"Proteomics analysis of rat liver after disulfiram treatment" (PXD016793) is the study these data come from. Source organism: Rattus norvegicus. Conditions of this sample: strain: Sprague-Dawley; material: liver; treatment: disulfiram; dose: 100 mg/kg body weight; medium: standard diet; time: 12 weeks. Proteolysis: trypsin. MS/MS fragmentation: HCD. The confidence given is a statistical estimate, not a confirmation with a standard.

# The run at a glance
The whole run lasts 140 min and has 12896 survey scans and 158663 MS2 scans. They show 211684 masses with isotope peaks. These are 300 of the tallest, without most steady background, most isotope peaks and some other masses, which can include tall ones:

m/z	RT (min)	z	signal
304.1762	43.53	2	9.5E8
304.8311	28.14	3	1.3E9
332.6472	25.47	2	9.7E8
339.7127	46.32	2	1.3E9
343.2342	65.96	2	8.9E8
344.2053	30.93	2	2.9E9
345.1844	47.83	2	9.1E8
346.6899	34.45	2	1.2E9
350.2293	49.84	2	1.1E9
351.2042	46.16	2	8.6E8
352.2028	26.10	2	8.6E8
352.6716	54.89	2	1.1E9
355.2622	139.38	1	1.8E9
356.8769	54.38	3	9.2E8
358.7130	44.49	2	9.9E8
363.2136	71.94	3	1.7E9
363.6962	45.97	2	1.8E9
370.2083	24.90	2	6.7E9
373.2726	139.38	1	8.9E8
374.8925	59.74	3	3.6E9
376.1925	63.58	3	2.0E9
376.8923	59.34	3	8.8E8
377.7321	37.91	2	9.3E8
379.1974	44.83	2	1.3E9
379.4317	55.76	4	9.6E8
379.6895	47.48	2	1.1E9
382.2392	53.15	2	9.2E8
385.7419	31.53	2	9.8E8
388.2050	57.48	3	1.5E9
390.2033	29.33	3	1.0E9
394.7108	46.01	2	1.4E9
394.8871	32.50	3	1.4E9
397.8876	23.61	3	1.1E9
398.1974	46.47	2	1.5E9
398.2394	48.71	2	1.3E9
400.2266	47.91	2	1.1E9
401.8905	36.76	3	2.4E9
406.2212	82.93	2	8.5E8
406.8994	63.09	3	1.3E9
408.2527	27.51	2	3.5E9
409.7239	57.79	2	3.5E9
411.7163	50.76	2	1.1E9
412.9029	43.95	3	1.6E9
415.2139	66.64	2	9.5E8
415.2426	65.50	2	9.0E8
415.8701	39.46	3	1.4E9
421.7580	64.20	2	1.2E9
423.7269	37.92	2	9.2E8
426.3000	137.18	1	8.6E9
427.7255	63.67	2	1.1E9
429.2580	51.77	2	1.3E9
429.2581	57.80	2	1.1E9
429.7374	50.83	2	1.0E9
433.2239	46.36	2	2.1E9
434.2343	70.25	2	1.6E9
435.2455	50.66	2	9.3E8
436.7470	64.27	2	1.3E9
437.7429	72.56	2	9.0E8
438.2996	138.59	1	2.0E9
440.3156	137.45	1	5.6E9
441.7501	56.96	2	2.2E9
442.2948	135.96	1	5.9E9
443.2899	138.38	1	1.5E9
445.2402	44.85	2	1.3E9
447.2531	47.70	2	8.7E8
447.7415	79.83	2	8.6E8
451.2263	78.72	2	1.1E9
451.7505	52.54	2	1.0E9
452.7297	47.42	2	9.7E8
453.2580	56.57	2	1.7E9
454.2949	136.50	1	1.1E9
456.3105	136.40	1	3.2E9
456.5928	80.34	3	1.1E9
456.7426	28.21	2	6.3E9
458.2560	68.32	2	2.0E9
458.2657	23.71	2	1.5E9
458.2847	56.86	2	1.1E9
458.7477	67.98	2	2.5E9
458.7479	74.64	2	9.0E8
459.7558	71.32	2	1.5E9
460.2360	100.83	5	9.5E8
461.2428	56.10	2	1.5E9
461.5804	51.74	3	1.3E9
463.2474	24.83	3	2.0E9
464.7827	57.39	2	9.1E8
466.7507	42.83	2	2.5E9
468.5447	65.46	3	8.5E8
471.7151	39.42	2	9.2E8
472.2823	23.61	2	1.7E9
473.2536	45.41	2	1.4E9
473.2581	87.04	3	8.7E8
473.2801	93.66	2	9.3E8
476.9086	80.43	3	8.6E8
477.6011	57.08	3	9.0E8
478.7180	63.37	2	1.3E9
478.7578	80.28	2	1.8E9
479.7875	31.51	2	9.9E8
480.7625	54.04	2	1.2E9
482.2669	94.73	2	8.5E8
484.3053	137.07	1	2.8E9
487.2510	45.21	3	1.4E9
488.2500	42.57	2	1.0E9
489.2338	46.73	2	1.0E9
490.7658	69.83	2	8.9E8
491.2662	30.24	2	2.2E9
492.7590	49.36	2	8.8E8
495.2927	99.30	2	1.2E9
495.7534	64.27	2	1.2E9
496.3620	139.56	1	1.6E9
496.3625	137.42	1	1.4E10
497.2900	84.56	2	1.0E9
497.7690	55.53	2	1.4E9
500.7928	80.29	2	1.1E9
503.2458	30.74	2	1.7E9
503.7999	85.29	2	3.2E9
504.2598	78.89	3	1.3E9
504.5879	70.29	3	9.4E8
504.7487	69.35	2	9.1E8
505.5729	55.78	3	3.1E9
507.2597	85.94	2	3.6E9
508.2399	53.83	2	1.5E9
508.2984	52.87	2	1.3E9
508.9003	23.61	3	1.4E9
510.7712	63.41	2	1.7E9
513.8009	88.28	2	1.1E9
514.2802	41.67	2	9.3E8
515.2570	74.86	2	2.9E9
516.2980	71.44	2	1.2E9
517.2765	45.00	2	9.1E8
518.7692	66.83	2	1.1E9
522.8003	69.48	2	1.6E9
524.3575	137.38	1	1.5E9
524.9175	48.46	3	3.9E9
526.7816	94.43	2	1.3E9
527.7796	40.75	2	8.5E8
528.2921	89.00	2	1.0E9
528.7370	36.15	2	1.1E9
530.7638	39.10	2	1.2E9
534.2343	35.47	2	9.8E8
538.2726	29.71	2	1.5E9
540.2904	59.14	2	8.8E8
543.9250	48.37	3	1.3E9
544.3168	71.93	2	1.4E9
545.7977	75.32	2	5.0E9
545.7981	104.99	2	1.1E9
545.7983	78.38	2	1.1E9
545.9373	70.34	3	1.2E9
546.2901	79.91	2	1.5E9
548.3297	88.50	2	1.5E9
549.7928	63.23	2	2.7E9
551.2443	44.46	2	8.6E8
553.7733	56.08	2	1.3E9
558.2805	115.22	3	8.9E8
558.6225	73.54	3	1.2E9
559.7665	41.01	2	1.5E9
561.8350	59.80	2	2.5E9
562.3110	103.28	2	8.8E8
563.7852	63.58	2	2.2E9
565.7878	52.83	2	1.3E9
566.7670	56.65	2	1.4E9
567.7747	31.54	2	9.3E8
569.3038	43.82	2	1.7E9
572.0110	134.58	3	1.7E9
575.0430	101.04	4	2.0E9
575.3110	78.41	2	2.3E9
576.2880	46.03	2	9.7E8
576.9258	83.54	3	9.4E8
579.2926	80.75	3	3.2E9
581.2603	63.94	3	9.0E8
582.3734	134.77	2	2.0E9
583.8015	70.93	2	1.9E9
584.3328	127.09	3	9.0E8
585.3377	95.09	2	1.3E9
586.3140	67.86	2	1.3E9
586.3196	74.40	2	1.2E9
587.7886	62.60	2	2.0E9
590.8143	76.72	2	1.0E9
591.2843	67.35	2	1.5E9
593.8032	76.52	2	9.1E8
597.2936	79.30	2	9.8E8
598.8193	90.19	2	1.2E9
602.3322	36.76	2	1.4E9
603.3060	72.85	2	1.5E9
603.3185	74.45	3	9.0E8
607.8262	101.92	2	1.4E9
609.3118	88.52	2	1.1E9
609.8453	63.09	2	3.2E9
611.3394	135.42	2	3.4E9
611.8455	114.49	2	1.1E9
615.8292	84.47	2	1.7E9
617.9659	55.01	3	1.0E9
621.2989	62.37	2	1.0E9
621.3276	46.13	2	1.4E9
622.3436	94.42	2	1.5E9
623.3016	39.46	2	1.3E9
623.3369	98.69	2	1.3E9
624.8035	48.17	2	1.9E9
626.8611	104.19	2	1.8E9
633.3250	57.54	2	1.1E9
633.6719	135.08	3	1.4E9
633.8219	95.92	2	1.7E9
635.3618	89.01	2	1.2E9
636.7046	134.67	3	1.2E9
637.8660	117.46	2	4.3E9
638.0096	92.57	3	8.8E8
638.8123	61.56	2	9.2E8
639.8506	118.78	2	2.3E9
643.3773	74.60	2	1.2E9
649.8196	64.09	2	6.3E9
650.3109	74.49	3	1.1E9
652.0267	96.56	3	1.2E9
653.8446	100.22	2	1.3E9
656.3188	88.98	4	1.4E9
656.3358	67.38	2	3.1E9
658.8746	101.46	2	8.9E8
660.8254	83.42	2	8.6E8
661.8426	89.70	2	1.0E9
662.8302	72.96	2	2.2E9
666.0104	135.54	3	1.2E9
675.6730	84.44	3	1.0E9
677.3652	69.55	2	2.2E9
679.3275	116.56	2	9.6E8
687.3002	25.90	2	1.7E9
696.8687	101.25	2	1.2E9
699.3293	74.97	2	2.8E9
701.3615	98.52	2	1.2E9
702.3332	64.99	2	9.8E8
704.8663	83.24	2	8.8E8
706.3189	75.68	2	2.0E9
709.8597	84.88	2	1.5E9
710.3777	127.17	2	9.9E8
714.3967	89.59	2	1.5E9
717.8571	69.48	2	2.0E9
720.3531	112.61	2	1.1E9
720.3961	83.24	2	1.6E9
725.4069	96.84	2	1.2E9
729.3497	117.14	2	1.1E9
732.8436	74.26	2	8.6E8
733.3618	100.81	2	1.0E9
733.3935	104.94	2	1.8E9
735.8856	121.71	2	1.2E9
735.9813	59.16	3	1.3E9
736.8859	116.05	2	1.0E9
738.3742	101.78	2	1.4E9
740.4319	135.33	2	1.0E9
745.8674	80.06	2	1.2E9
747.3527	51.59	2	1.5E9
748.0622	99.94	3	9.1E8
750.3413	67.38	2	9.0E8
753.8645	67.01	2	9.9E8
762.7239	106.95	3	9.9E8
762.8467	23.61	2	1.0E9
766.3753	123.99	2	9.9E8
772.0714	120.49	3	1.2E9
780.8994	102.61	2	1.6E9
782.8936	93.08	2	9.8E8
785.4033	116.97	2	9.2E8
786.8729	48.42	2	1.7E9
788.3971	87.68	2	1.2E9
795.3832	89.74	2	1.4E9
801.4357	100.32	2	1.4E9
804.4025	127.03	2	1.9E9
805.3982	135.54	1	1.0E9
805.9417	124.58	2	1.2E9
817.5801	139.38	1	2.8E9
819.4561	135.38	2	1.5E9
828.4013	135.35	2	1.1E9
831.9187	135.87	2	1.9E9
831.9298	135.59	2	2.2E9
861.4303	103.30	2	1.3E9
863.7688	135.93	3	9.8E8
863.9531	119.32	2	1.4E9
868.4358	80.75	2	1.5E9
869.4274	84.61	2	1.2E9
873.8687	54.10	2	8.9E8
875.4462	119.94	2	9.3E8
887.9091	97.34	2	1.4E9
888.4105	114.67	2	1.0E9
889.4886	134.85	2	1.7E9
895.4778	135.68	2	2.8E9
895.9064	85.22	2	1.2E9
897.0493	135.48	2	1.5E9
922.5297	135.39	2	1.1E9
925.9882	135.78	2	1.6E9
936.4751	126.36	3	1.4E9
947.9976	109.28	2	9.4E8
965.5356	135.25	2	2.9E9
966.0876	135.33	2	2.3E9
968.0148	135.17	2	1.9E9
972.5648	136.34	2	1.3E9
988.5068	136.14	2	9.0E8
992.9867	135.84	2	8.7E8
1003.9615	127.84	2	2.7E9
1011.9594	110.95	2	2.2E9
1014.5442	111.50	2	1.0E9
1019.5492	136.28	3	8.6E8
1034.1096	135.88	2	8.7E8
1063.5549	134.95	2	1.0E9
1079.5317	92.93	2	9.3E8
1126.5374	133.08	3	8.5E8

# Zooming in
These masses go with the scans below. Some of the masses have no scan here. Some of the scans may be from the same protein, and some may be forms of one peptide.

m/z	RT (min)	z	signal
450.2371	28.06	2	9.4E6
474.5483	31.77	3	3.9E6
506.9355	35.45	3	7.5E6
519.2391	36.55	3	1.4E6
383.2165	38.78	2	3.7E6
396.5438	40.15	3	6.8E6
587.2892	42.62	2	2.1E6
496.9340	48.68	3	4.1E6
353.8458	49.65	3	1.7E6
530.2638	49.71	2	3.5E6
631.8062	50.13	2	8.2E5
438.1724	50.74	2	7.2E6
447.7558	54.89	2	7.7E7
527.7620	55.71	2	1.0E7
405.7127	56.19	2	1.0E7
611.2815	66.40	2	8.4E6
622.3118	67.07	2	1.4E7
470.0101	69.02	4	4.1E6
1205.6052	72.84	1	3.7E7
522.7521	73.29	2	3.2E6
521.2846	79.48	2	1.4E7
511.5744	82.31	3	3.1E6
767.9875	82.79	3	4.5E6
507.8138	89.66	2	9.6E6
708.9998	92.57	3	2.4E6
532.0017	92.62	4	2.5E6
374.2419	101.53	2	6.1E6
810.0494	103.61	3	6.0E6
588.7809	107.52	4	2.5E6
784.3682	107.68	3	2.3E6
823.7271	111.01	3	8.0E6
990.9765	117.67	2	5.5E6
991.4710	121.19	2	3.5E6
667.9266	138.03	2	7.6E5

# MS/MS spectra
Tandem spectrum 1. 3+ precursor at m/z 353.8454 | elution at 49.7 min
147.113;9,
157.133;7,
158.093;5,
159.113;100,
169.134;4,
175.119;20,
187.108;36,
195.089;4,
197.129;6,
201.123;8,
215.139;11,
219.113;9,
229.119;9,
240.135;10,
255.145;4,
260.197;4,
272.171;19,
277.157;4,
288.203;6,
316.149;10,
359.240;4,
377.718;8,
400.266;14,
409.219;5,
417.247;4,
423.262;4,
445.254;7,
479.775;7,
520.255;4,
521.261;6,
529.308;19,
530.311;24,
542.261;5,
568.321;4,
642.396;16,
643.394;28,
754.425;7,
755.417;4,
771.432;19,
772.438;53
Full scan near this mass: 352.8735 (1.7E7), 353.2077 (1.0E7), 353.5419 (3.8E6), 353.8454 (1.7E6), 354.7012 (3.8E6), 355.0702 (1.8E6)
Labelled peaks: 175.119 y1; 288.203 y2; 417.247 y3; 195.089 b2; 158.093 y1-NH3
Candidate: GHTFAEELR, 0.90
From: Metabolism of cobalamin associated B (Mmab, A0ABK0L5G5)
Likely interfering peptide: VSVEIEKPR (3+, m/z 352.87): 187.108 b2; 272.171 y2; 400.266 y3; 529.308 y4; 642.396 y5; 771.432 y6

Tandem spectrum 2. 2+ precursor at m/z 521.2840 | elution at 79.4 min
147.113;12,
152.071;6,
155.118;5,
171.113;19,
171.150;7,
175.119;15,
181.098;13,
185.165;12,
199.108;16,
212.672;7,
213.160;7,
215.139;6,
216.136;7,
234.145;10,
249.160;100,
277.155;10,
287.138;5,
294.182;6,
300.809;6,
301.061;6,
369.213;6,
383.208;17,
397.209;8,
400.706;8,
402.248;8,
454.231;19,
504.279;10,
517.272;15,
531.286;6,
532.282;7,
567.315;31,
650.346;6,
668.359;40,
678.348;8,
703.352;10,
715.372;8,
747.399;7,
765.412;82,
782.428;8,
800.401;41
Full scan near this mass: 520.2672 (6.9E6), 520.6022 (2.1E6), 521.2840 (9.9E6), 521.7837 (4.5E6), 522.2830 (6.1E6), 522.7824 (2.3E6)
Labelled peaks: 147.113 y1; 234.145 y2; 397.209 y3; 454.231 y4; 567.315 y5; 668.359 y6; 765.412 y7; 383.208 y7++; 277.155 b2; 216.136 y2-H2O; 650.346 y6-H2O; 747.399 y7-H2O; 249.160 a2; 171.113 int. LG; 181.098 int. PT-H2O; 199.108 int. PT; 215.139 int. TL; 369.213 int. PTLG
Candidate: YLPTLGYSK, 0.99
From: Tyrosine--tRNA ligase, cytoplasmic (Yars1, Q4KM49)

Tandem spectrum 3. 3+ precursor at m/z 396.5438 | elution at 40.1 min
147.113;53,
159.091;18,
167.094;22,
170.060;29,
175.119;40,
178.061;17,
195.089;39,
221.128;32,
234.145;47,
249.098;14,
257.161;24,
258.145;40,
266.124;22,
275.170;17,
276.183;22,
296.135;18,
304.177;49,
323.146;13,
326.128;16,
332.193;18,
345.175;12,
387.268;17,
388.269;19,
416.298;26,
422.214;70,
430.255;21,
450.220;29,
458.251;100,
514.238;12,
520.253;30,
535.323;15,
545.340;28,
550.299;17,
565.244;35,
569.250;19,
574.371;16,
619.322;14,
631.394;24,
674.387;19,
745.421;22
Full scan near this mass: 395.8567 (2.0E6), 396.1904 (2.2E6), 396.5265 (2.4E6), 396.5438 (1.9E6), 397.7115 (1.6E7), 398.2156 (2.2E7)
Compared with scan 1, the neutral mass is about 128.10 Da heavier. Shared peaks include scan 1's b2. Moved by the same mass: scan 1's y2 to 416.298 (y3 here), y3 to 545.340 (y4 here).
Labelled peaks: 147.113 y1; 416.298 y3; 545.340 y4; 674.387 y5; 745.421 y6; 195.089 b2; 296.135 b3; 514.238 b5; 167.094 a2
Candidate: GHTFAEELRK, 0.99
From: Metabolism of cobalamin associated B (Mmab, A0ABK0L5G5)

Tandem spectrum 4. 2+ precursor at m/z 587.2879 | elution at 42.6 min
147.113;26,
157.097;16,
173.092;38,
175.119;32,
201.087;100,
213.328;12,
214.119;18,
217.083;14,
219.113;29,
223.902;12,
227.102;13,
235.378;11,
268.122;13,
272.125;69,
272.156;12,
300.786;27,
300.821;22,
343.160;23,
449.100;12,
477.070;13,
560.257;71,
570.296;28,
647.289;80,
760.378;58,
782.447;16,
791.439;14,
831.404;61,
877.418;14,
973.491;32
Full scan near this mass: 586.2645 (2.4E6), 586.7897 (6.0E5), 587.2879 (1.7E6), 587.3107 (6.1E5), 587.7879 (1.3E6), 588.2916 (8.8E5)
Labelled peaks: 175.119 y1; 560.257 y4; 647.289 y5; 760.378 y6; 831.404 y7; 973.491 y9; 201.087 b2; 272.125 b3; 343.160 b4; 173.092 a2; 214.119 int. AAA
Candidate: AEAAALSPQC[Carbamidomethyl]R, 0.99
From: Epithelial splicing regulatory protein 2 (Esrp2, B2RYJ8)

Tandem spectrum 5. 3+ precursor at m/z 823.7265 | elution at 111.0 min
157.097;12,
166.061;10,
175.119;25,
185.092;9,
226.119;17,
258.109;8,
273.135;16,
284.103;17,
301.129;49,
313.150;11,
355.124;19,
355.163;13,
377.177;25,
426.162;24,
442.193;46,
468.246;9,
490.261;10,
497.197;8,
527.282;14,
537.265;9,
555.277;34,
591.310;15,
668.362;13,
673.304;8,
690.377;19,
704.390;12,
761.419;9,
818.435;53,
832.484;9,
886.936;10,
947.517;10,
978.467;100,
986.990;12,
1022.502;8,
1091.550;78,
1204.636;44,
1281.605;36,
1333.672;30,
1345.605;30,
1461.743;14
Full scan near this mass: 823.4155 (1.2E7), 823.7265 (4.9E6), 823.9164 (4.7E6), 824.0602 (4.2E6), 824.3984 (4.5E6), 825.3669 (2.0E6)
Labelled peaks: 175.119 y1; 591.310 y5; 704.390 y6; 832.484 y7; 947.517 y8; 886.936 y15++; 986.990 y17++; 1022.502 y18++; 355.124 b3; 426.162 b4; 497.197 b5; 978.467 y17-NH3++
Candidate: [Gln->pyro-Glu]-QNEAASLSHC[Carbamidomethyl]QAELDKLSESLR, 0.90
From: RCG28487 (Gbp7, A6HW64)
Likely interfering peptide: SPQELLC[Carbamidomethyl]GASLISDR (2+, m/z 823.42): 185.092 b2; 313.150 b3; 377.177 y3; 442.193 b4; 490.261 y4; 555.277 b5; 668.362 b6; 690.377 y6; 761.419 y7; 818.435 y8; 1091.550 y10; 1204.636 y11; 1333.672 y12; 1461.743 y13

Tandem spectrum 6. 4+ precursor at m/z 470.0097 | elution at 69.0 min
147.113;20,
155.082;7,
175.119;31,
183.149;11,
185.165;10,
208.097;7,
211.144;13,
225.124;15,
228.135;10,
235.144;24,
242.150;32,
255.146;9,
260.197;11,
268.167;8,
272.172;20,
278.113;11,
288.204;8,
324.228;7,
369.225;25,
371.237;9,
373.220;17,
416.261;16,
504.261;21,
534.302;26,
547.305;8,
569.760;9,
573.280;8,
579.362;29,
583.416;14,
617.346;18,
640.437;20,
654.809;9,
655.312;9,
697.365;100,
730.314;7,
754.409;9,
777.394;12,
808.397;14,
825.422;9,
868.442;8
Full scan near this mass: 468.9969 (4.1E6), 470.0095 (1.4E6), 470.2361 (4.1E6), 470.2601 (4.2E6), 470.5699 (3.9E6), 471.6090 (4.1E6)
Labelled peaks: 147.113 y1; 260.197 y2; 583.416 y5; 640.437 y6; 569.760 b10++
Candidate: IKHNEETGDNVGPLIIK, 0.90
From: CDGSH iron-sulfur domain-containing protein 1 (Cisd1, B0K020)

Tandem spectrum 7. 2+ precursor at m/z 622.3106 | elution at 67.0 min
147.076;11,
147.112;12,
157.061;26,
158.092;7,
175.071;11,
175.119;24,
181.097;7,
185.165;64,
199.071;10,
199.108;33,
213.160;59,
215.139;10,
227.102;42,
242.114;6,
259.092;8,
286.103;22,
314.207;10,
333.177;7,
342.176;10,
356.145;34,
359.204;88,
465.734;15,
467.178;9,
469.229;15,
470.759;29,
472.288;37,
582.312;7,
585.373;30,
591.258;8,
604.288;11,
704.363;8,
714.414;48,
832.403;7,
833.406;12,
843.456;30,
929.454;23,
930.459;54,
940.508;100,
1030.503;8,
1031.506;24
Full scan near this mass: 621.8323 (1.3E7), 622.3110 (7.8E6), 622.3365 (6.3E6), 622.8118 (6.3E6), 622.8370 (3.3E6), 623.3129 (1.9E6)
Labelled peaks: 175.119 y1; 359.204 y3; 472.288 y4; 585.373 y5; 714.414 y6; 843.456 y7; 940.508 y8; 470.759 y8++; 175.071 b2; 158.092 y1-NH3; 342.176 y3-NH3; 157.061 b2-H2O; 286.103 b3-H2O; 147.076 a2; 199.108 int. EP-CO; 227.102 int. EP; 259.092 int. EE; 356.145 int. EPE; 469.229 int. PEEI; 582.312 int. PEEII
Candidate: SSEPEEIIPSR, 0.99
From: Tyrosine--tRNA ligase, cytoplasmic (Yars1, Q4KM49)
Likely interfering peptide: VLTPEEQLADK (2+, m/z 621.83): 147.112 y1; 213.160 b2; 314.207 b3; 333.177 y3; 832.403 y7; 929.454 y8; 1030.503 y9

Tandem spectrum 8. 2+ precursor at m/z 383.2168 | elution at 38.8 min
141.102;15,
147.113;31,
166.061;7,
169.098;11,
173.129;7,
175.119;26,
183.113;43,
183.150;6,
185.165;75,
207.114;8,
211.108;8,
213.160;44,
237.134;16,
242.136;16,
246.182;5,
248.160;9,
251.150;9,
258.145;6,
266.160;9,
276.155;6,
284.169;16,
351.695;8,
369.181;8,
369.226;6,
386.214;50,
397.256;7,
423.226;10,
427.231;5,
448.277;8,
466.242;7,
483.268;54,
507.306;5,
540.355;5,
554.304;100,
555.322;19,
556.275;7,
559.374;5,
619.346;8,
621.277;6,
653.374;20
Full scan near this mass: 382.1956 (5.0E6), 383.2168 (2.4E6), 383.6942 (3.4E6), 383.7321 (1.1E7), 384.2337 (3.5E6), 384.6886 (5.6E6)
Labelled peaks: 147.113 y1; 284.169 y2; 397.256 y3; 555.322 y5; 211.108 b2; 369.181 b4; 266.160 y2-H2O; 183.113 a2
Candidate: [Gln->pyro-Glu]-QVGTLHK, 0.95
From: Epithelial splicing regulatory protein 2 (Esrp2, B2RYJ8)
Likely interfering peptide: IVAPPGGR (2+, m/z 383.73): 175.119 y1; 213.160 b2; 386.214 y4; 483.268 y5; 554.304 y6; 653.374 y7

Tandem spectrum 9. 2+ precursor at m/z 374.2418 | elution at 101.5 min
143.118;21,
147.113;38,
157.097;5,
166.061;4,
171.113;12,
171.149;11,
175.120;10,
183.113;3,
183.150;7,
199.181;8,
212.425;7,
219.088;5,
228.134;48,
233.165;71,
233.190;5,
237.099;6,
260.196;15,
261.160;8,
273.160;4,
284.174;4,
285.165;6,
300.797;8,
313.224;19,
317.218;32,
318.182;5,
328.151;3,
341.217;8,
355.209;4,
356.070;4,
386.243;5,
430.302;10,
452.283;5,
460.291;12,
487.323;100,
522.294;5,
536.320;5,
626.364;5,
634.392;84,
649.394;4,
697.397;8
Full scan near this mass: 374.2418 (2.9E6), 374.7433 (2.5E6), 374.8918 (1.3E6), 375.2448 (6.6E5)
Labelled peaks: 147.113 y1; 260.196 y2; 317.218 y3; 430.302 y4; 487.323 y5; 634.392 y6; 261.160 b2; 318.182 b3; 233.165 a2; 143.118 int. GL-CO; 171.113 int. GL; 228.134 int. GLG; 341.217 int. GLGL
Candidate: LFGLGLK, 0.99
From: RCG28487 (Gbp7, A6HW64)

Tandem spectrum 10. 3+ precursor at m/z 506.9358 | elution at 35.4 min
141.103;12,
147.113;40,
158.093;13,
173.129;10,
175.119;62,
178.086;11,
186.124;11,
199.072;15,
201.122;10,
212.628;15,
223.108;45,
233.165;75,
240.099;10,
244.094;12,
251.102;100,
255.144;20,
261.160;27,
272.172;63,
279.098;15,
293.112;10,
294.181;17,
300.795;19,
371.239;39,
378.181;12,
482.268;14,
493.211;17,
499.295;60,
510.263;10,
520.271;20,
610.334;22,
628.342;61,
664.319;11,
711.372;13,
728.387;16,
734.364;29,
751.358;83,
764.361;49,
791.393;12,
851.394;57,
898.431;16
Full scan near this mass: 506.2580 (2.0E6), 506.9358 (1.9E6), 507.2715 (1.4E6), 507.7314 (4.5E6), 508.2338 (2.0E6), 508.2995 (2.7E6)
Labelled peaks: 175.119 y1; 272.172 y2; 371.239 y3; 186.124 y3++; 499.295 y4; 628.342 y5; 791.393 y6; 728.387 b6; 158.093 y1-NH3; 255.144 y2-NH3; 482.268 y4-NH3; 610.334 y5-H2O; 711.372 b6-NH3; 664.319 b11-NH3++
Candidate: KKVEQDYEQVPR, 0.99
From: RCG28487 (Gbp7, A6HW64)
Likely interfering peptide: YSGTLDC[Carbamidomethyl]AK (2+, m/z 507.73): 147.113 y1; 251.102 b2; 378.181 y3; 493.211 y4; 764.361 y7; 851.394 y8

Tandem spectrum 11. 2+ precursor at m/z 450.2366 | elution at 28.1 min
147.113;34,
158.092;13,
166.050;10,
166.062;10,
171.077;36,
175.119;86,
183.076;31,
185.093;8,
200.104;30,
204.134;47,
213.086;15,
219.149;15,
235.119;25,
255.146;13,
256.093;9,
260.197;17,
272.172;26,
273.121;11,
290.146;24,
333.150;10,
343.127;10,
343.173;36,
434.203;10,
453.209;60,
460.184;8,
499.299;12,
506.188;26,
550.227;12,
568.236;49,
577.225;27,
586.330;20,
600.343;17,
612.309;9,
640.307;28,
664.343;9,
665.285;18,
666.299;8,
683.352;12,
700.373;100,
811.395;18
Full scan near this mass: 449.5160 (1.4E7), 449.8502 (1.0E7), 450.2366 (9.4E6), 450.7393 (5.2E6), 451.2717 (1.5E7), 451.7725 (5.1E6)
Labelled peaks: 175.119 y1; 272.172 y2; 499.299 y4; 586.330 y5; 700.373 y6; 200.104 b2; 158.092 y1-NH3; 255.146 y2-NH3; 683.352 y6-NH3; 183.076 b2-NH3
Candidate: AQNSNLPR, 0.99
From: RCG28487 (Gbp7, A6HW64)

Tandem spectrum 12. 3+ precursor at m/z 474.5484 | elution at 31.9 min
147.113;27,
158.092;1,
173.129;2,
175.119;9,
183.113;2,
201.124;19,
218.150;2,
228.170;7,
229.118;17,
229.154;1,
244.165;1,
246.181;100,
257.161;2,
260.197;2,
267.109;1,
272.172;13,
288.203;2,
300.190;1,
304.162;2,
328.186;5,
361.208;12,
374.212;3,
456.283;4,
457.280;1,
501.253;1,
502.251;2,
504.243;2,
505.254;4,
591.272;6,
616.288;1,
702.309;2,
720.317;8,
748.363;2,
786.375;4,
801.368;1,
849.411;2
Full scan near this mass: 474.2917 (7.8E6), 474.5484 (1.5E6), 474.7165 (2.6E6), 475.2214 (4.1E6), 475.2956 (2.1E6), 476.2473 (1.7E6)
Labelled peaks: 175.119 y1; 374.212 y3; 505.254 y4; 158.092 y1-NH3; 616.288 y5-NH3
Candidate: AAEHYSEQMAQR as its M+1 isotope, 0.75
From: RCG28487 (Gbp7, A6HW64), if the peptide is right

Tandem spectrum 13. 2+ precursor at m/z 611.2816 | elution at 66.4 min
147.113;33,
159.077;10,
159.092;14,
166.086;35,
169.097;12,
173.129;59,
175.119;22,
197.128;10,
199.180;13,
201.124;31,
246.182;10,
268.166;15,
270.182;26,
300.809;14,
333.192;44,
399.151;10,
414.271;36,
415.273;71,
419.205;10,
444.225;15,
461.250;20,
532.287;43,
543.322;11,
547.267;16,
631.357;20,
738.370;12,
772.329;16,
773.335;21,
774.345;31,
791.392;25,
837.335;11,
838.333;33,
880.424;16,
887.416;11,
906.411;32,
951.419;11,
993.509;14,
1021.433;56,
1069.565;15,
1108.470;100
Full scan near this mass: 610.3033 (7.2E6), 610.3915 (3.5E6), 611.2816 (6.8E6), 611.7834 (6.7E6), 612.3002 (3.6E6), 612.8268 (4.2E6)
Labelled peaks: 147.113 y1; 333.192 y2; 461.250 y3; 532.287 y4; 631.357 y5; 791.392 y6; 906.411 y7; 1021.433 y8; 1108.470 y9; 201.124 b2; 444.225 y3-NH3; 173.129 a2; 159.092 Imm-W
Candidate: ISDDC[Carbamidomethyl]VAQWK, 0.99
From: Tyrosine--tRNA ligase, cytoplasmic (Yars1, Q4KM49)

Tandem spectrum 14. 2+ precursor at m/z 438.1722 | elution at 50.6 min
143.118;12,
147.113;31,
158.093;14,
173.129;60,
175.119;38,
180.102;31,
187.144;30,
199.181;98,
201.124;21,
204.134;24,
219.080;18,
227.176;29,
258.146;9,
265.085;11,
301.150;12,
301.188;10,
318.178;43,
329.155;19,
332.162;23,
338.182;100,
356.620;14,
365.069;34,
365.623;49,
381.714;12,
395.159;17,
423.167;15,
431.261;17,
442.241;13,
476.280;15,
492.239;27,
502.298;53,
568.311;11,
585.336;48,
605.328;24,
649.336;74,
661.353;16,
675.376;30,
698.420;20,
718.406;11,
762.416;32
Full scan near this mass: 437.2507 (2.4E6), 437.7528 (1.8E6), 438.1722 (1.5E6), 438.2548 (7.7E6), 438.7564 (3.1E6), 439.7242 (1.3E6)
Labelled peaks: 175.119 y1; 338.182 y2; 219.080 b2; 158.093 y1-NH3
Candidate: M[Oxidation]AM[Oxidation]DGYR, 0.90
From: General transcription factor IIIC subunit 3 (Gtf3c3, D4A7Q9)
Likely interfering peptide: ILM[Oxidation]AINGK (2+, m/z 438.25): 147.113 y1; 204.134 y2; 227.176 b2; 318.178 y3; 431.261 y4; 502.298 y5; 649.336 y6; 762.416 y7

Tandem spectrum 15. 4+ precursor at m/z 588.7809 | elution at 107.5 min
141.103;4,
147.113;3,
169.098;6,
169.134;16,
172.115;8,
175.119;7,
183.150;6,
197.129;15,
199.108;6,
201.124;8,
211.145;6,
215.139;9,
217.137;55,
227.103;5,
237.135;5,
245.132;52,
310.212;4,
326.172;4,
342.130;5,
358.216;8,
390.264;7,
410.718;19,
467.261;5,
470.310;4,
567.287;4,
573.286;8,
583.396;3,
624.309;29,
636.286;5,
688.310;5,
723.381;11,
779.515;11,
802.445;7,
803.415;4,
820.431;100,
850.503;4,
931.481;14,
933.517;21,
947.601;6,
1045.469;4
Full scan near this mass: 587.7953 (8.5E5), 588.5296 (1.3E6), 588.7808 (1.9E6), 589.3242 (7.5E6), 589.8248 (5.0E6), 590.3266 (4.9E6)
Labelled peaks: 175.119 y1; 573.286 y4; 688.310 y5; 1045.469 y8; 636.286 y10++; 802.445 b7-H2O; 931.481 b8-H2O; 215.139 a2
Candidate: ELLVHVEEMPEDELDHNFR as its M+1 isotope, 0.90
From: RCG28487 (Gbp7, A6HW64)

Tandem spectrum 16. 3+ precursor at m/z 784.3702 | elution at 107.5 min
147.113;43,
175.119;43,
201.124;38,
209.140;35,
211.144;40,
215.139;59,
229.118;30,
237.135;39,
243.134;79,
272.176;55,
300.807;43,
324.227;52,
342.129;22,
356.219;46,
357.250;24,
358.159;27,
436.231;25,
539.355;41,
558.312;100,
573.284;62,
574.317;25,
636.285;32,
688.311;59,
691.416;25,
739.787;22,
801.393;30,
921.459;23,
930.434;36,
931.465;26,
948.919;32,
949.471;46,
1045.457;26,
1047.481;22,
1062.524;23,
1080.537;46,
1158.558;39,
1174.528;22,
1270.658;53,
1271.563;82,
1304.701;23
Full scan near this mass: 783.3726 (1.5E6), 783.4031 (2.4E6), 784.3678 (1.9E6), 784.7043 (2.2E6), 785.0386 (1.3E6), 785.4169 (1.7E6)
Labelled peaks: 175.119 y1; 436.231 y3; 573.284 y4; 688.311 y5; 801.393 y6; 930.434 y7; 1045.457 y8; 1174.528 y9; 1271.563 y10; 636.285 y10++; 948.919 y15++; 243.134 b2; 356.219 b3; 691.416 b6; 1080.537 b9; 1062.524 b9-H2O; 215.139 a2; 201.124 int. VE-CO; 209.140 int. VH-CO; 229.118 int. VE; 237.135 int. VH; 342.129 int. PED; 358.159 int. VEE
Candidate: ELLVHVEEMPEDELDHNFR, 0.99
From: RCG28487 (Gbp7, A6HW64)

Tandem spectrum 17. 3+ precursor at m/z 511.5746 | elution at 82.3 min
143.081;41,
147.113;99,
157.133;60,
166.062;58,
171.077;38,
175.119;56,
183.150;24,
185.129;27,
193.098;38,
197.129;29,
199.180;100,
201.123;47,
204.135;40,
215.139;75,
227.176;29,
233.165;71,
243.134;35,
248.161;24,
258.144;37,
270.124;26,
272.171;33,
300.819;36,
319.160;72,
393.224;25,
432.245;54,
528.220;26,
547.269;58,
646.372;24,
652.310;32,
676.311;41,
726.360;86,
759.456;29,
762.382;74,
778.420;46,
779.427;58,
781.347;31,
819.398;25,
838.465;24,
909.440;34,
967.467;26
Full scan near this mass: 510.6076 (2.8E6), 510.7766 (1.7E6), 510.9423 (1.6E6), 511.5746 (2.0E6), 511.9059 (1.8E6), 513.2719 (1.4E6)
Labelled peaks: 147.113 y1; 319.160 y3; 432.245 y4; 547.269 y5; 676.311 y6; 393.224 b3; 726.360 b6; 528.220 int. H[Carbamidomethyl]AFD
Candidate: VVH[Carbamidomethyl]AFDMEDLGDK, 0.55; alternatively [Carbamidomethyl]-VVHAFDMEDLGDK, 0.15
Too few site-determining ions to place the modification firmly.
From: CDGSH iron-sulfur domain-containing protein 1 (Cisd1, B0K020), if the peptide is right

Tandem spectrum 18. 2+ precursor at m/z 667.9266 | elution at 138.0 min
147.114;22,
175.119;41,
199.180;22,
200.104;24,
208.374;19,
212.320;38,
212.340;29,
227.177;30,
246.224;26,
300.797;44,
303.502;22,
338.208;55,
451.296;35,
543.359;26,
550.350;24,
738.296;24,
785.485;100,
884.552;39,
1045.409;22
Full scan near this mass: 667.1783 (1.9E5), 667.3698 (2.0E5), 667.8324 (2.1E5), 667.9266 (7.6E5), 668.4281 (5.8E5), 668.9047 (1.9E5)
Labelled peaks: 175.119 y1; 543.359 y5; 785.485 y7; 884.552 y8; 338.208 b3; 451.296 b4; 550.350 b5
Candidate: [Gln->pyro-Glu]-QLLLVELAALLR, 0.90
From: Tumor necrosis factor alpha-induced protein 2 (Tnfaip2, D3ZYQ3)

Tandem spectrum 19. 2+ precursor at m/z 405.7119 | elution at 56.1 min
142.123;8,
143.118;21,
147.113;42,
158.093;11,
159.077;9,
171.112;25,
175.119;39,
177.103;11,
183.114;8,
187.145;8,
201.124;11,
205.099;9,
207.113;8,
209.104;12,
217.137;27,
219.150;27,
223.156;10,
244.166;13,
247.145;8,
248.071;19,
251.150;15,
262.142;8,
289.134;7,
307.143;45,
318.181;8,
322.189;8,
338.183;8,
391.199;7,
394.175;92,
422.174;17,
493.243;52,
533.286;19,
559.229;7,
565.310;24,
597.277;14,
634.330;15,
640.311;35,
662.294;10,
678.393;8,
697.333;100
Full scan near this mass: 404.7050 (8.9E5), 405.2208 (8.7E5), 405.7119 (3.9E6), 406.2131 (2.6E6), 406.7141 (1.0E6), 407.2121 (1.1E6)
Labelled peaks: 147.113 y1; 307.143 y2; 394.175 y3; 493.243 y4; 640.311 y5; 697.333 y6; 171.112 b2; 318.181 b3; 289.134 y2-H2O; 143.118 a2; 177.103 int. GF-CO; 205.099 int. GF; 219.150 int. FV-CO; 247.145 int. FV; 248.071 int. SC[Carbamidomethyl]; 391.199 int. GFVS
Candidate: LGFVSC[Carbamidomethyl]K, 0.99
From: Tyrosine--tRNA ligase, cytoplasmic (Yars1, Q4KM49)

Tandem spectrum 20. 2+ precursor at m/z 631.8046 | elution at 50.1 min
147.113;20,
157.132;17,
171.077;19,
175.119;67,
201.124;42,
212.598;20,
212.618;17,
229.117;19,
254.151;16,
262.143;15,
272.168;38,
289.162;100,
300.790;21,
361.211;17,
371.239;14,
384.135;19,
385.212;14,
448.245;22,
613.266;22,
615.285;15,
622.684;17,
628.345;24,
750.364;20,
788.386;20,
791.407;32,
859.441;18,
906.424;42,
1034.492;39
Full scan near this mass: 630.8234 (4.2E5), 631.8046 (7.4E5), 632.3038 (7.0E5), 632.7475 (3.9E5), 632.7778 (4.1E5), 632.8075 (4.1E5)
Relative to scan 10, this peptide measures about 256.19 Da lighter. Recurring here: that scan's y1, y2, y3, y5 and y6.
Labelled peaks: 175.119 y1; 272.168 y2; 371.239 y3; 628.345 y5; 791.407 y6; 906.424 y7; 1034.492 y8; 229.117 b2; 201.124 a2
Candidate: VEQDYEQVPR, 0.99
From: RCG28487 (Gbp7, A6HW64)

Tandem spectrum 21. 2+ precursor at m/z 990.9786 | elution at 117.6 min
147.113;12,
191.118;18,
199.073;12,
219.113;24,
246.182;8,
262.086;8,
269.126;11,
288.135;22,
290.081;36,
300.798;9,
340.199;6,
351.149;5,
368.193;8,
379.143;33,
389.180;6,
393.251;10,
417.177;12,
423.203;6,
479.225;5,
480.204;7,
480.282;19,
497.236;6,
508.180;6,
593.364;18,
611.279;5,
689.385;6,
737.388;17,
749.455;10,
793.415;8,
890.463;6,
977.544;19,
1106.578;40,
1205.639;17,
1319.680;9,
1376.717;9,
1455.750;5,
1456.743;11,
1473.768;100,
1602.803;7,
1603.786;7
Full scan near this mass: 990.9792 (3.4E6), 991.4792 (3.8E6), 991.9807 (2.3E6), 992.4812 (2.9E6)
Labelled peaks: 147.113 y1; 246.182 y2; 393.251 y3; 480.282 y4; 593.364 y5; 749.455 y7; 977.544 y9; 1106.578 y10; 1205.639 y11; 1319.680 y12; 1376.717 y13; 1473.768 y14; 737.388 y14++; 1602.803 y15; 219.113 b2; 379.143 b3; 508.180 b4; 1455.750 y14-H2O; 1456.743 y14-NH3; 191.118 a2; 351.149 a3; 262.086 int. C[Carbamidomethyl]E-CO; 269.126 int. PGN; 290.081 int. C[Carbamidomethyl]E; 368.193 int. PGNV; 497.236 int. PGNVE; 611.279 int. PGNVEN
Candidate: AFC[Carbamidomethyl]EPGNVENNGVLSFVK, 0.99
From: Tyrosine--tRNA ligase, cytoplasmic (Yars1, Q4KM49)

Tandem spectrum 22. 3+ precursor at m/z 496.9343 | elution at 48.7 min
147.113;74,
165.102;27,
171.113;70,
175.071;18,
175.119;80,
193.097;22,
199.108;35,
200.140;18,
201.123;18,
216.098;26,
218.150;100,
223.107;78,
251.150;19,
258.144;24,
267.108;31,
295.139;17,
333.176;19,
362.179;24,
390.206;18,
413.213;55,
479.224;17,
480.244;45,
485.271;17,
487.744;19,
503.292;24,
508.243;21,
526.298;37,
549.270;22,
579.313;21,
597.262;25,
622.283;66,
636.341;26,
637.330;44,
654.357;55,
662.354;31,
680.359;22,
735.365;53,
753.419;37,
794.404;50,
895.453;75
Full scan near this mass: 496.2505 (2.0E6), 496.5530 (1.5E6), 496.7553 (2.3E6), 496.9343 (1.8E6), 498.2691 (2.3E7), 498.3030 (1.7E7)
Labelled peaks: 147.113 y1; 413.213 y3; 526.298 y4; 654.357 y5; 753.419 y6; 508.243 b4; 622.283 b5; 735.365 b6; 258.144 y2-H2O; 636.341 y5-H2O; 637.330 y5-NH3; 223.107 a2; 480.244 a4; 485.271 int. KENI
Candidate: SYKENIVQLHEK as its M+1 isotope, 0.99
From: RCG28487 (Gbp7, A6HW64)

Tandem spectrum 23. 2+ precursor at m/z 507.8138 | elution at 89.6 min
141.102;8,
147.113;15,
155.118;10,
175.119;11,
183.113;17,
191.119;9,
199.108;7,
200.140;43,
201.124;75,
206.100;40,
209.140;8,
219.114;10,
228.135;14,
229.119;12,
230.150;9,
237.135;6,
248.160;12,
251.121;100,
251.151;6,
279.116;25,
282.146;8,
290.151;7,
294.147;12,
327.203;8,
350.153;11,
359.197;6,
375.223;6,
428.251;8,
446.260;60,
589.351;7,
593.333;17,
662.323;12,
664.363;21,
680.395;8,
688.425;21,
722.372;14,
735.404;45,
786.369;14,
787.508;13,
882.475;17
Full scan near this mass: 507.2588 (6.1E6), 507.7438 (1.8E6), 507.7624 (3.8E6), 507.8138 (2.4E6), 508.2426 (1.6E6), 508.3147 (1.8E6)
Labelled peaks: 147.113 y1; 375.223 y3; 589.351 y5; 688.425 y6; 787.508 y7; 228.135 b2; 327.203 b3; 200.140 a2
Candidate: NLVVTIVEK, 0.99
From: RCG28487 (Gbp7, A6HW64)
Likely interfering peptide: MFAAFPTTK (2+, m/z 507.26): 248.160 y2; 279.116 b2; 350.153 b3; 446.260 y4; 593.333 y5; 664.363 y6; 735.404 y7; 882.475 y8

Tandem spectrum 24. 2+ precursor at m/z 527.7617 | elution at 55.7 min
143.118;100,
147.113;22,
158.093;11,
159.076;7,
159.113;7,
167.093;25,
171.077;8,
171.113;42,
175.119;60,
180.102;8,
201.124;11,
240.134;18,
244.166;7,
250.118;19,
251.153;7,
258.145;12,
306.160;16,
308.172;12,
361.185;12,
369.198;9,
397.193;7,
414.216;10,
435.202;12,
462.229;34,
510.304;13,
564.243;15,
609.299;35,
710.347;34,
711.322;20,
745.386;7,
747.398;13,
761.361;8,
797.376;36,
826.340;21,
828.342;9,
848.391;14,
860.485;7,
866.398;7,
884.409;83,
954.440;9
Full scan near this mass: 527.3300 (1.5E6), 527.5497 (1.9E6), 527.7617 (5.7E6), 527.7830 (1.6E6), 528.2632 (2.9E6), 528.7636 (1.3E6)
Labelled peaks: 175.119 y1; 361.185 y3; 462.229 y4; 609.299 y5; 710.347 y6; 797.376 y7; 884.409 y8; 171.113 b2; 258.145 b3; 158.093 y1-NH3; 866.398 y8-H2O; 240.134 b3-H2O; 143.118 a2; 159.076 int. TG; 201.124 int. LS
Candidate: GLSSTFTGER, 0.99
From: Metabolism of cobalamin associated B (Mmab, A0ABK0L5G5)

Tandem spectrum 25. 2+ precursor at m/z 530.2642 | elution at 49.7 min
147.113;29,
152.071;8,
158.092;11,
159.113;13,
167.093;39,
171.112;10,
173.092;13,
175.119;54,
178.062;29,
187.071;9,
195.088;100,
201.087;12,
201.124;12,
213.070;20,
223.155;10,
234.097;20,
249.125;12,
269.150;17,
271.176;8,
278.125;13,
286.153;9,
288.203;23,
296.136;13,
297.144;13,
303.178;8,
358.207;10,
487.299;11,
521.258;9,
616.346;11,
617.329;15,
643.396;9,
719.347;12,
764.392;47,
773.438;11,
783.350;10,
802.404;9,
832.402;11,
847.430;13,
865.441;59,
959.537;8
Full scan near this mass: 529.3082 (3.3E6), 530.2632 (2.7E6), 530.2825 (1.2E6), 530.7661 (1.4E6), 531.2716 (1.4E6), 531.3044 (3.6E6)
Same neutral mass as scan 1, at another charge and at about the same time. Recurring here: scan 1's b2, y1 and y2.
Labelled peaks: 175.119 y1; 288.203 y2; 617.329 y5; 764.392 y6; 865.441 y7; 195.088 b2; 296.136 b3; 158.092 y1-NH3; 271.176 y2-NH3; 847.430 y7-H2O; 278.125 b3-H2O; 167.093 a2; 521.258 p-H2O++; 173.092 int. AE-CO; 201.087 int. AE; 249.125 int. TF
Candidate: GHTFAEELR, 0.99
From: Metabolism of cobalamin associated B (Mmab, A0ABK0L5G5)

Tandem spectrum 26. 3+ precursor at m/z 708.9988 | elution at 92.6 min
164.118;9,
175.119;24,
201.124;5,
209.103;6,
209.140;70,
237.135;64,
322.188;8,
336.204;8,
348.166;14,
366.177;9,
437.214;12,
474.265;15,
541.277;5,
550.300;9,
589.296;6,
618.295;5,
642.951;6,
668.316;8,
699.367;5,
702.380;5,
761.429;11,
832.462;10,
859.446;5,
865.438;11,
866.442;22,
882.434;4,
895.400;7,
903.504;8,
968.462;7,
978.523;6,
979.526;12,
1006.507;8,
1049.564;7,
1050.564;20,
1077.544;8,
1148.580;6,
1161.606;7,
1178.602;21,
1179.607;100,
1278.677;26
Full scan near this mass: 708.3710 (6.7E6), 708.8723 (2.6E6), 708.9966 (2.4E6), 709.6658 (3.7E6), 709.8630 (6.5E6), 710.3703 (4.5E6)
Labelled peaks: 175.119 y1; 668.316 y5; 968.462 y8; 541.277 y9++; 895.400 y15++; 642.951 y16+++; 336.204 b3
Candidate: VVHAFDMEDLGDKAVYC[Carbamidomethyl]R, 0.90
From: CDGSH iron-sulfur domain-containing protein 1 (Cisd1, B0K020)

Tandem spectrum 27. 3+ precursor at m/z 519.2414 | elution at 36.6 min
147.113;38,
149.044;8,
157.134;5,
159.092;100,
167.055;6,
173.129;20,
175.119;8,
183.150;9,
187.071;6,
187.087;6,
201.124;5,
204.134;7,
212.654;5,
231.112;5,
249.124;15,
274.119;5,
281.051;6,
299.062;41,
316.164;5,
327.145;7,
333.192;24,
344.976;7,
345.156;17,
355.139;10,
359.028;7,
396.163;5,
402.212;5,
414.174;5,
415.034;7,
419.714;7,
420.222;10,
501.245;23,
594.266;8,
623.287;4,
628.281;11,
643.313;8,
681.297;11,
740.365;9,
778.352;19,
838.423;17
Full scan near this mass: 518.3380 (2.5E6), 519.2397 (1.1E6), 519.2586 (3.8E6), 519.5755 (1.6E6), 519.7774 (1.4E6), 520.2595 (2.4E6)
Labelled peaks: 175.119 y1; 333.192 y3; 594.266 y5; 681.297 y6; 414.174 b3; 778.352 b6; 316.164 y3-NH3; 396.163 b3-H2O; 623.287 b5-H2O; 249.124 a2
Candidate: EFHVQHPSTC[Carbamidomethyl]SAR, 0.99
From: Epithelial splicing regulatory protein 2 (Esrp2, B2RYJ8)

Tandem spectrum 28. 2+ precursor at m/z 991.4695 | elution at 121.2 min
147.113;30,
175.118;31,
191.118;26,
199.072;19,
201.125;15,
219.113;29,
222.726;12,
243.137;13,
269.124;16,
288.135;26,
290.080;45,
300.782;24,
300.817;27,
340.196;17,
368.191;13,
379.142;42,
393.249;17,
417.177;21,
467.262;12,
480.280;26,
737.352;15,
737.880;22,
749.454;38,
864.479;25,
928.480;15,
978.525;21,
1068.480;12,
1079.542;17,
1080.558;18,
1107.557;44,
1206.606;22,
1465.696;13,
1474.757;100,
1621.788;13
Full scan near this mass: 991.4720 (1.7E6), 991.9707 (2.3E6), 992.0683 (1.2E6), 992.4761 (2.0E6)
Relative to scan 21, this peptide measures about 0.98 Da heavier. Recurring here: that scan's b2, b3, y1, y3, y4 and y7. Moved by the same mass, divided by the ion's charge: scan 21's y9 to 978.525, y10 to 1107.557, y14 to 1474.757, y14++ to 737.880.
Labelled peaks: 147.113 y1; 393.249 y3; 480.280 y4; 749.454 y7; 864.479 y8; 978.525 y9; 1107.557 y10; 1474.757 y14; 737.880 y14++; 219.113 b2; 379.142 b3; 191.118 a2; 201.125 int. LS; 269.124 int. PGN; 290.080 int. C[Carbamidomethyl]E; 368.191 int. PGNV
Candidate: AFC[Carbamidomethyl]EPGNVENN[Deamidated]GVLSFVK, 0.98
From: Tyrosine--tRNA ligase, cytoplasmic (Yars1, Q4KM49)

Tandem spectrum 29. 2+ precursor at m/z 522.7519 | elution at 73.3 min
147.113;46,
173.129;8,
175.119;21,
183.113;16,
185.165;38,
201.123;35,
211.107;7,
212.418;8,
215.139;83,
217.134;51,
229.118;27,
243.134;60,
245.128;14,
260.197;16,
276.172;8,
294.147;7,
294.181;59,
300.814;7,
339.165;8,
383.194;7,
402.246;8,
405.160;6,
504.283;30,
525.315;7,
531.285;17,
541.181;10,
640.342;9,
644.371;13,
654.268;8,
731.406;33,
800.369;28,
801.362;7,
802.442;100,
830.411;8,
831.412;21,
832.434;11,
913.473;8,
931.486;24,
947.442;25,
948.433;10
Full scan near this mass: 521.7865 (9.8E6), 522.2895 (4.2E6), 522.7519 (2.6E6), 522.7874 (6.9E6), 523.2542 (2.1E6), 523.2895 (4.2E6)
Labelled peaks: 147.113 y1; 260.197 y2; 525.315 y5; 640.342 y6; 800.369 y7; 947.442 y8; 245.128 b2; 405.160 b3; 217.134 a2
Candidate: PFC[Carbamidomethyl]DGAHIK, 0.99
From: CDGSH iron-sulfur domain-containing protein 1 (Cisd1, B0K020)

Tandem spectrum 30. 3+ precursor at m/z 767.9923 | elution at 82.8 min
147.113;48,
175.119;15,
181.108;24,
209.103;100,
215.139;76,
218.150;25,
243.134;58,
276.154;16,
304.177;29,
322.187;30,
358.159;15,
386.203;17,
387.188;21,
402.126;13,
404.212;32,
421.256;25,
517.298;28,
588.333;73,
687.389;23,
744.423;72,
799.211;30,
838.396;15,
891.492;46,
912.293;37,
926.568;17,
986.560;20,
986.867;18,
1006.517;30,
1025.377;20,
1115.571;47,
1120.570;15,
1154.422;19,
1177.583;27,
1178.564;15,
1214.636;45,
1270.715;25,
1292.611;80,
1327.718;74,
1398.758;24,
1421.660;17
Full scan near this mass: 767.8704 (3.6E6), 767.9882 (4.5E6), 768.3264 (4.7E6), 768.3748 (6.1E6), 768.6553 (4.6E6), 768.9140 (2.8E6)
Labelled peaks: nothing assigned
Candidate: none found
Some peaks fit a peptide that may have been co-isolated: IEDGNDFGVAIQEK (2+, m/z 767.87): 147.113 y1; 243.134 b2; 276.154 y2; 358.159 b3; 404.212 y3; 517.298 y4; 588.333 y5; 744.423 y7; 891.492 y8; 1006.517 y9; 1120.570 y10; 1177.583 y11; 1292.611 y12; 1421.660 y13

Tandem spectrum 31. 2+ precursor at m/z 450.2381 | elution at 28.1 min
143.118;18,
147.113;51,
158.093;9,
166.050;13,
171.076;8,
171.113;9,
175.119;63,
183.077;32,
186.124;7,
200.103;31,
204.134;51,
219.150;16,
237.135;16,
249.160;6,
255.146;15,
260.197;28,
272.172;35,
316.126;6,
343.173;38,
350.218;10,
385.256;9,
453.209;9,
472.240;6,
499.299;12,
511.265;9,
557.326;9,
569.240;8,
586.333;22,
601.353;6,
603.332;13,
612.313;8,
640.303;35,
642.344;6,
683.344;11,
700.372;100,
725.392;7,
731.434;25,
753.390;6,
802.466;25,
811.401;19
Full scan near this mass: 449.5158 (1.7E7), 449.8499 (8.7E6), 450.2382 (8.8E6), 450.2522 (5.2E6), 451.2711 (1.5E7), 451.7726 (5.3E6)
Same precursor as scan 11 and at about the same time. Shared peaks include that scan's b2, y1, y2, y4, y5 and y6.
Labelled peaks: 175.119 y1; 272.172 y2; 385.256 y3; 499.299 y4; 586.333 y5; 700.372 y6; 200.103 b2; 158.093 y1-NH3; 255.146 y2-NH3; 683.344 y6-NH3; 811.401 y7-NH3; 183.077 b2-NH3; 316.126 int. NSN
Candidate: AQNSNLPR, 0.99
From: RCG28487 (Gbp7, A6HW64)
Likely interfering peptide: RADPAELK (2+, m/z 450.25): 147.113 y1; 260.197 y2; 343.173 b3; 511.265 b5; 557.326 y5; 640.303 b6; 753.390 b7

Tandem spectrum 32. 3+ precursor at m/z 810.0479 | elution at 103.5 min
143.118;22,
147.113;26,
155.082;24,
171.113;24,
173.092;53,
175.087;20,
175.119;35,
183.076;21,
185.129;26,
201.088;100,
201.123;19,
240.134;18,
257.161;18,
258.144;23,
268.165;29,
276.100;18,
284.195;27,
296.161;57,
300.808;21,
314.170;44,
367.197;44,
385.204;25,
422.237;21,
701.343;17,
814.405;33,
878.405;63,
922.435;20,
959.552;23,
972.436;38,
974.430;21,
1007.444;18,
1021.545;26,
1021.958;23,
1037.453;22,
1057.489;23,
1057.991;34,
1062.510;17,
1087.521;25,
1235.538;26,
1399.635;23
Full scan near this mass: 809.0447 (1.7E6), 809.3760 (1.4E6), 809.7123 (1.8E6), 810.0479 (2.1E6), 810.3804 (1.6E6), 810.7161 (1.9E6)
Labelled peaks: 147.113 y1; 422.237 y3; 922.435 y7; 1037.453 y8; 1399.635 y11; 972.436 y15++; 1021.958 y16++; 1057.489 y17++; 201.088 b2; 314.170 b3; 385.204 b4; 257.161 y2-H2O; 258.144 y2-NH3; 183.076 b2-H2O; 296.161 b3-H2O; 367.197 b4-H2O; 173.092 a2; 143.118 int. AV-CO; 171.113 int. AV; 185.129 int. AI; 284.195 int. IAV; 1057.991 y17++ isotope
Candidate: EAIAVFMEHSFKDENQEFQK as its M+1 isotope, 0.90
From: RCG28487 (Gbp7, A6HW64)

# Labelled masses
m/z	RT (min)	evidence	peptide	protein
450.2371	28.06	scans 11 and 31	AQNSNLPR	Gbp7
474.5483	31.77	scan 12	AAEHYSEQMAQR as its M+1 isotope (uncertain)	Gbp7, if the peptide is right
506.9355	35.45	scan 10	KKVEQDYEQVPR	Gbp7
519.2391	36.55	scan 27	EFHVQHPSTC[Carbamidomethyl]SAR	Esrp2
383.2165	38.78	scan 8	[Gln->pyro-Glu]-QVGTLHK	Esrp2
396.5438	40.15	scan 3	GHTFAEELRK	Mmab
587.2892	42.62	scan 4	AEAAALSPQC[Carbamidomethyl]R	Esrp2
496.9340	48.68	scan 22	SYKENIVQLHEK as its M+1 isotope	Gbp7
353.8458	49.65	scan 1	GHTFAEELR	Mmab
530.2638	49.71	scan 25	GHTFAEELR	Mmab
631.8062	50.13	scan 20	VEQDYEQVPR	Gbp7
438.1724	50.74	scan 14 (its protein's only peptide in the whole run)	M[Oxidation]AM[Oxidation]DGYR	Gtf3c3 (rests on one peptide)
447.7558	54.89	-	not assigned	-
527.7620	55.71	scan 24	GLSSTFTGER	Mmab
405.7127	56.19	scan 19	LGFVSC[Carbamidomethyl]K	Yars1
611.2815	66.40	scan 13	ISDDC[Carbamidomethyl]VAQWK	Yars1
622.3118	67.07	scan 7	SSEPEEIIPSR	Yars1
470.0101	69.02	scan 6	IKHNEETGDNVGPLIIK	Cisd1
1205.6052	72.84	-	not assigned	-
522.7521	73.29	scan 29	PFC[Carbamidomethyl]DGAHIK	Cisd1
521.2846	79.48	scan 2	YLPTLGYSK	Yars1
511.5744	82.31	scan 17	VVH[Carbamidomethyl]AFDMEDLGDK (uncertain)	Cisd1, if the peptide is right
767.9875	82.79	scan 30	not assigned	-
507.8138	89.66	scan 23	NLVVTIVEK	Gbp7
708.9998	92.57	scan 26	VVHAFDMEDLGDKAVYC[Carbamidomethyl]R	Cisd1
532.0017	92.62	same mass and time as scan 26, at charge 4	VVHAFDMEDLGDKAVYC[Carbamidomethyl]R	Cisd1
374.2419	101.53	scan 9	LFGLGLK	Gbp7
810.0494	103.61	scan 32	EAIAVFMEHSFKDENQEFQK as its M+1 isotope	Gbp7
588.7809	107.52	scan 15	ELLVHVEEMPEDELDHNFR as its M+1 isotope	Gbp7
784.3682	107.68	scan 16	ELLVHVEEMPEDELDHNFR	Gbp7
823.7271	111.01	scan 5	[Gln->pyro-Glu]-QNEAASLSHC[Carbamidomethyl]QAELDKLSESLR	Gbp7
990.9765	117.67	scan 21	AFC[Carbamidomethyl]EPGNVENNGVLSFVK	Yars1
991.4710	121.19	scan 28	AFC[Carbamidomethyl]EPGNVENN[Deamidated]GVLSFVK	Yars1
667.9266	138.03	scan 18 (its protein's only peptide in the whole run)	[Gln->pyro-Glu]-QLLLVELAALLR	Tnfaip2 (rests on one peptide)

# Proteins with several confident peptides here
- Scans 1, 3, 24 and 25: 3 peptides of Metabolism of cobalamin associated B (Mmab, A0ABK0L5G5). These scans cover residues 60-69 and 101-110 of its 259 residues.
- Scans 2, 7, 13, 19, 21 and 28: 5 peptides of Tyrosine--tRNA ligase, cytoplasmic (Yars1, Q4KM49). These scans cover residues 198-206, 248-265, 357-367, 497-506 and 514-520 of its 528 residues.
- Scans 4, 8 and 27: 3 peptides of Epithelial splicing regulatory protein 2 (Esrp2, B2RYJ8). These scans cover residues 66-72, 77-87 and 164-176 of its 716 residues.
- Scans 5, 9, 10, 11, 15, 16, 20, 22, 23, 31 and 32: 9 peptides of RCG28487 (Gbp7, A6HW64). These scans cover residues 214-221, 244-262, 362-390, 397-418, 440-451, 522-533 and 614-620 of its 627 residues. Scan 12 may belong here too.
- Scans 6, 26 and 29: 3 peptides of CDGSH iron-sulfur domain-containing protein 1 (Cisd1, B0K020). These scans cover residues 56-73 and 81-104 of its 108 residues. Scan 17 may belong here too.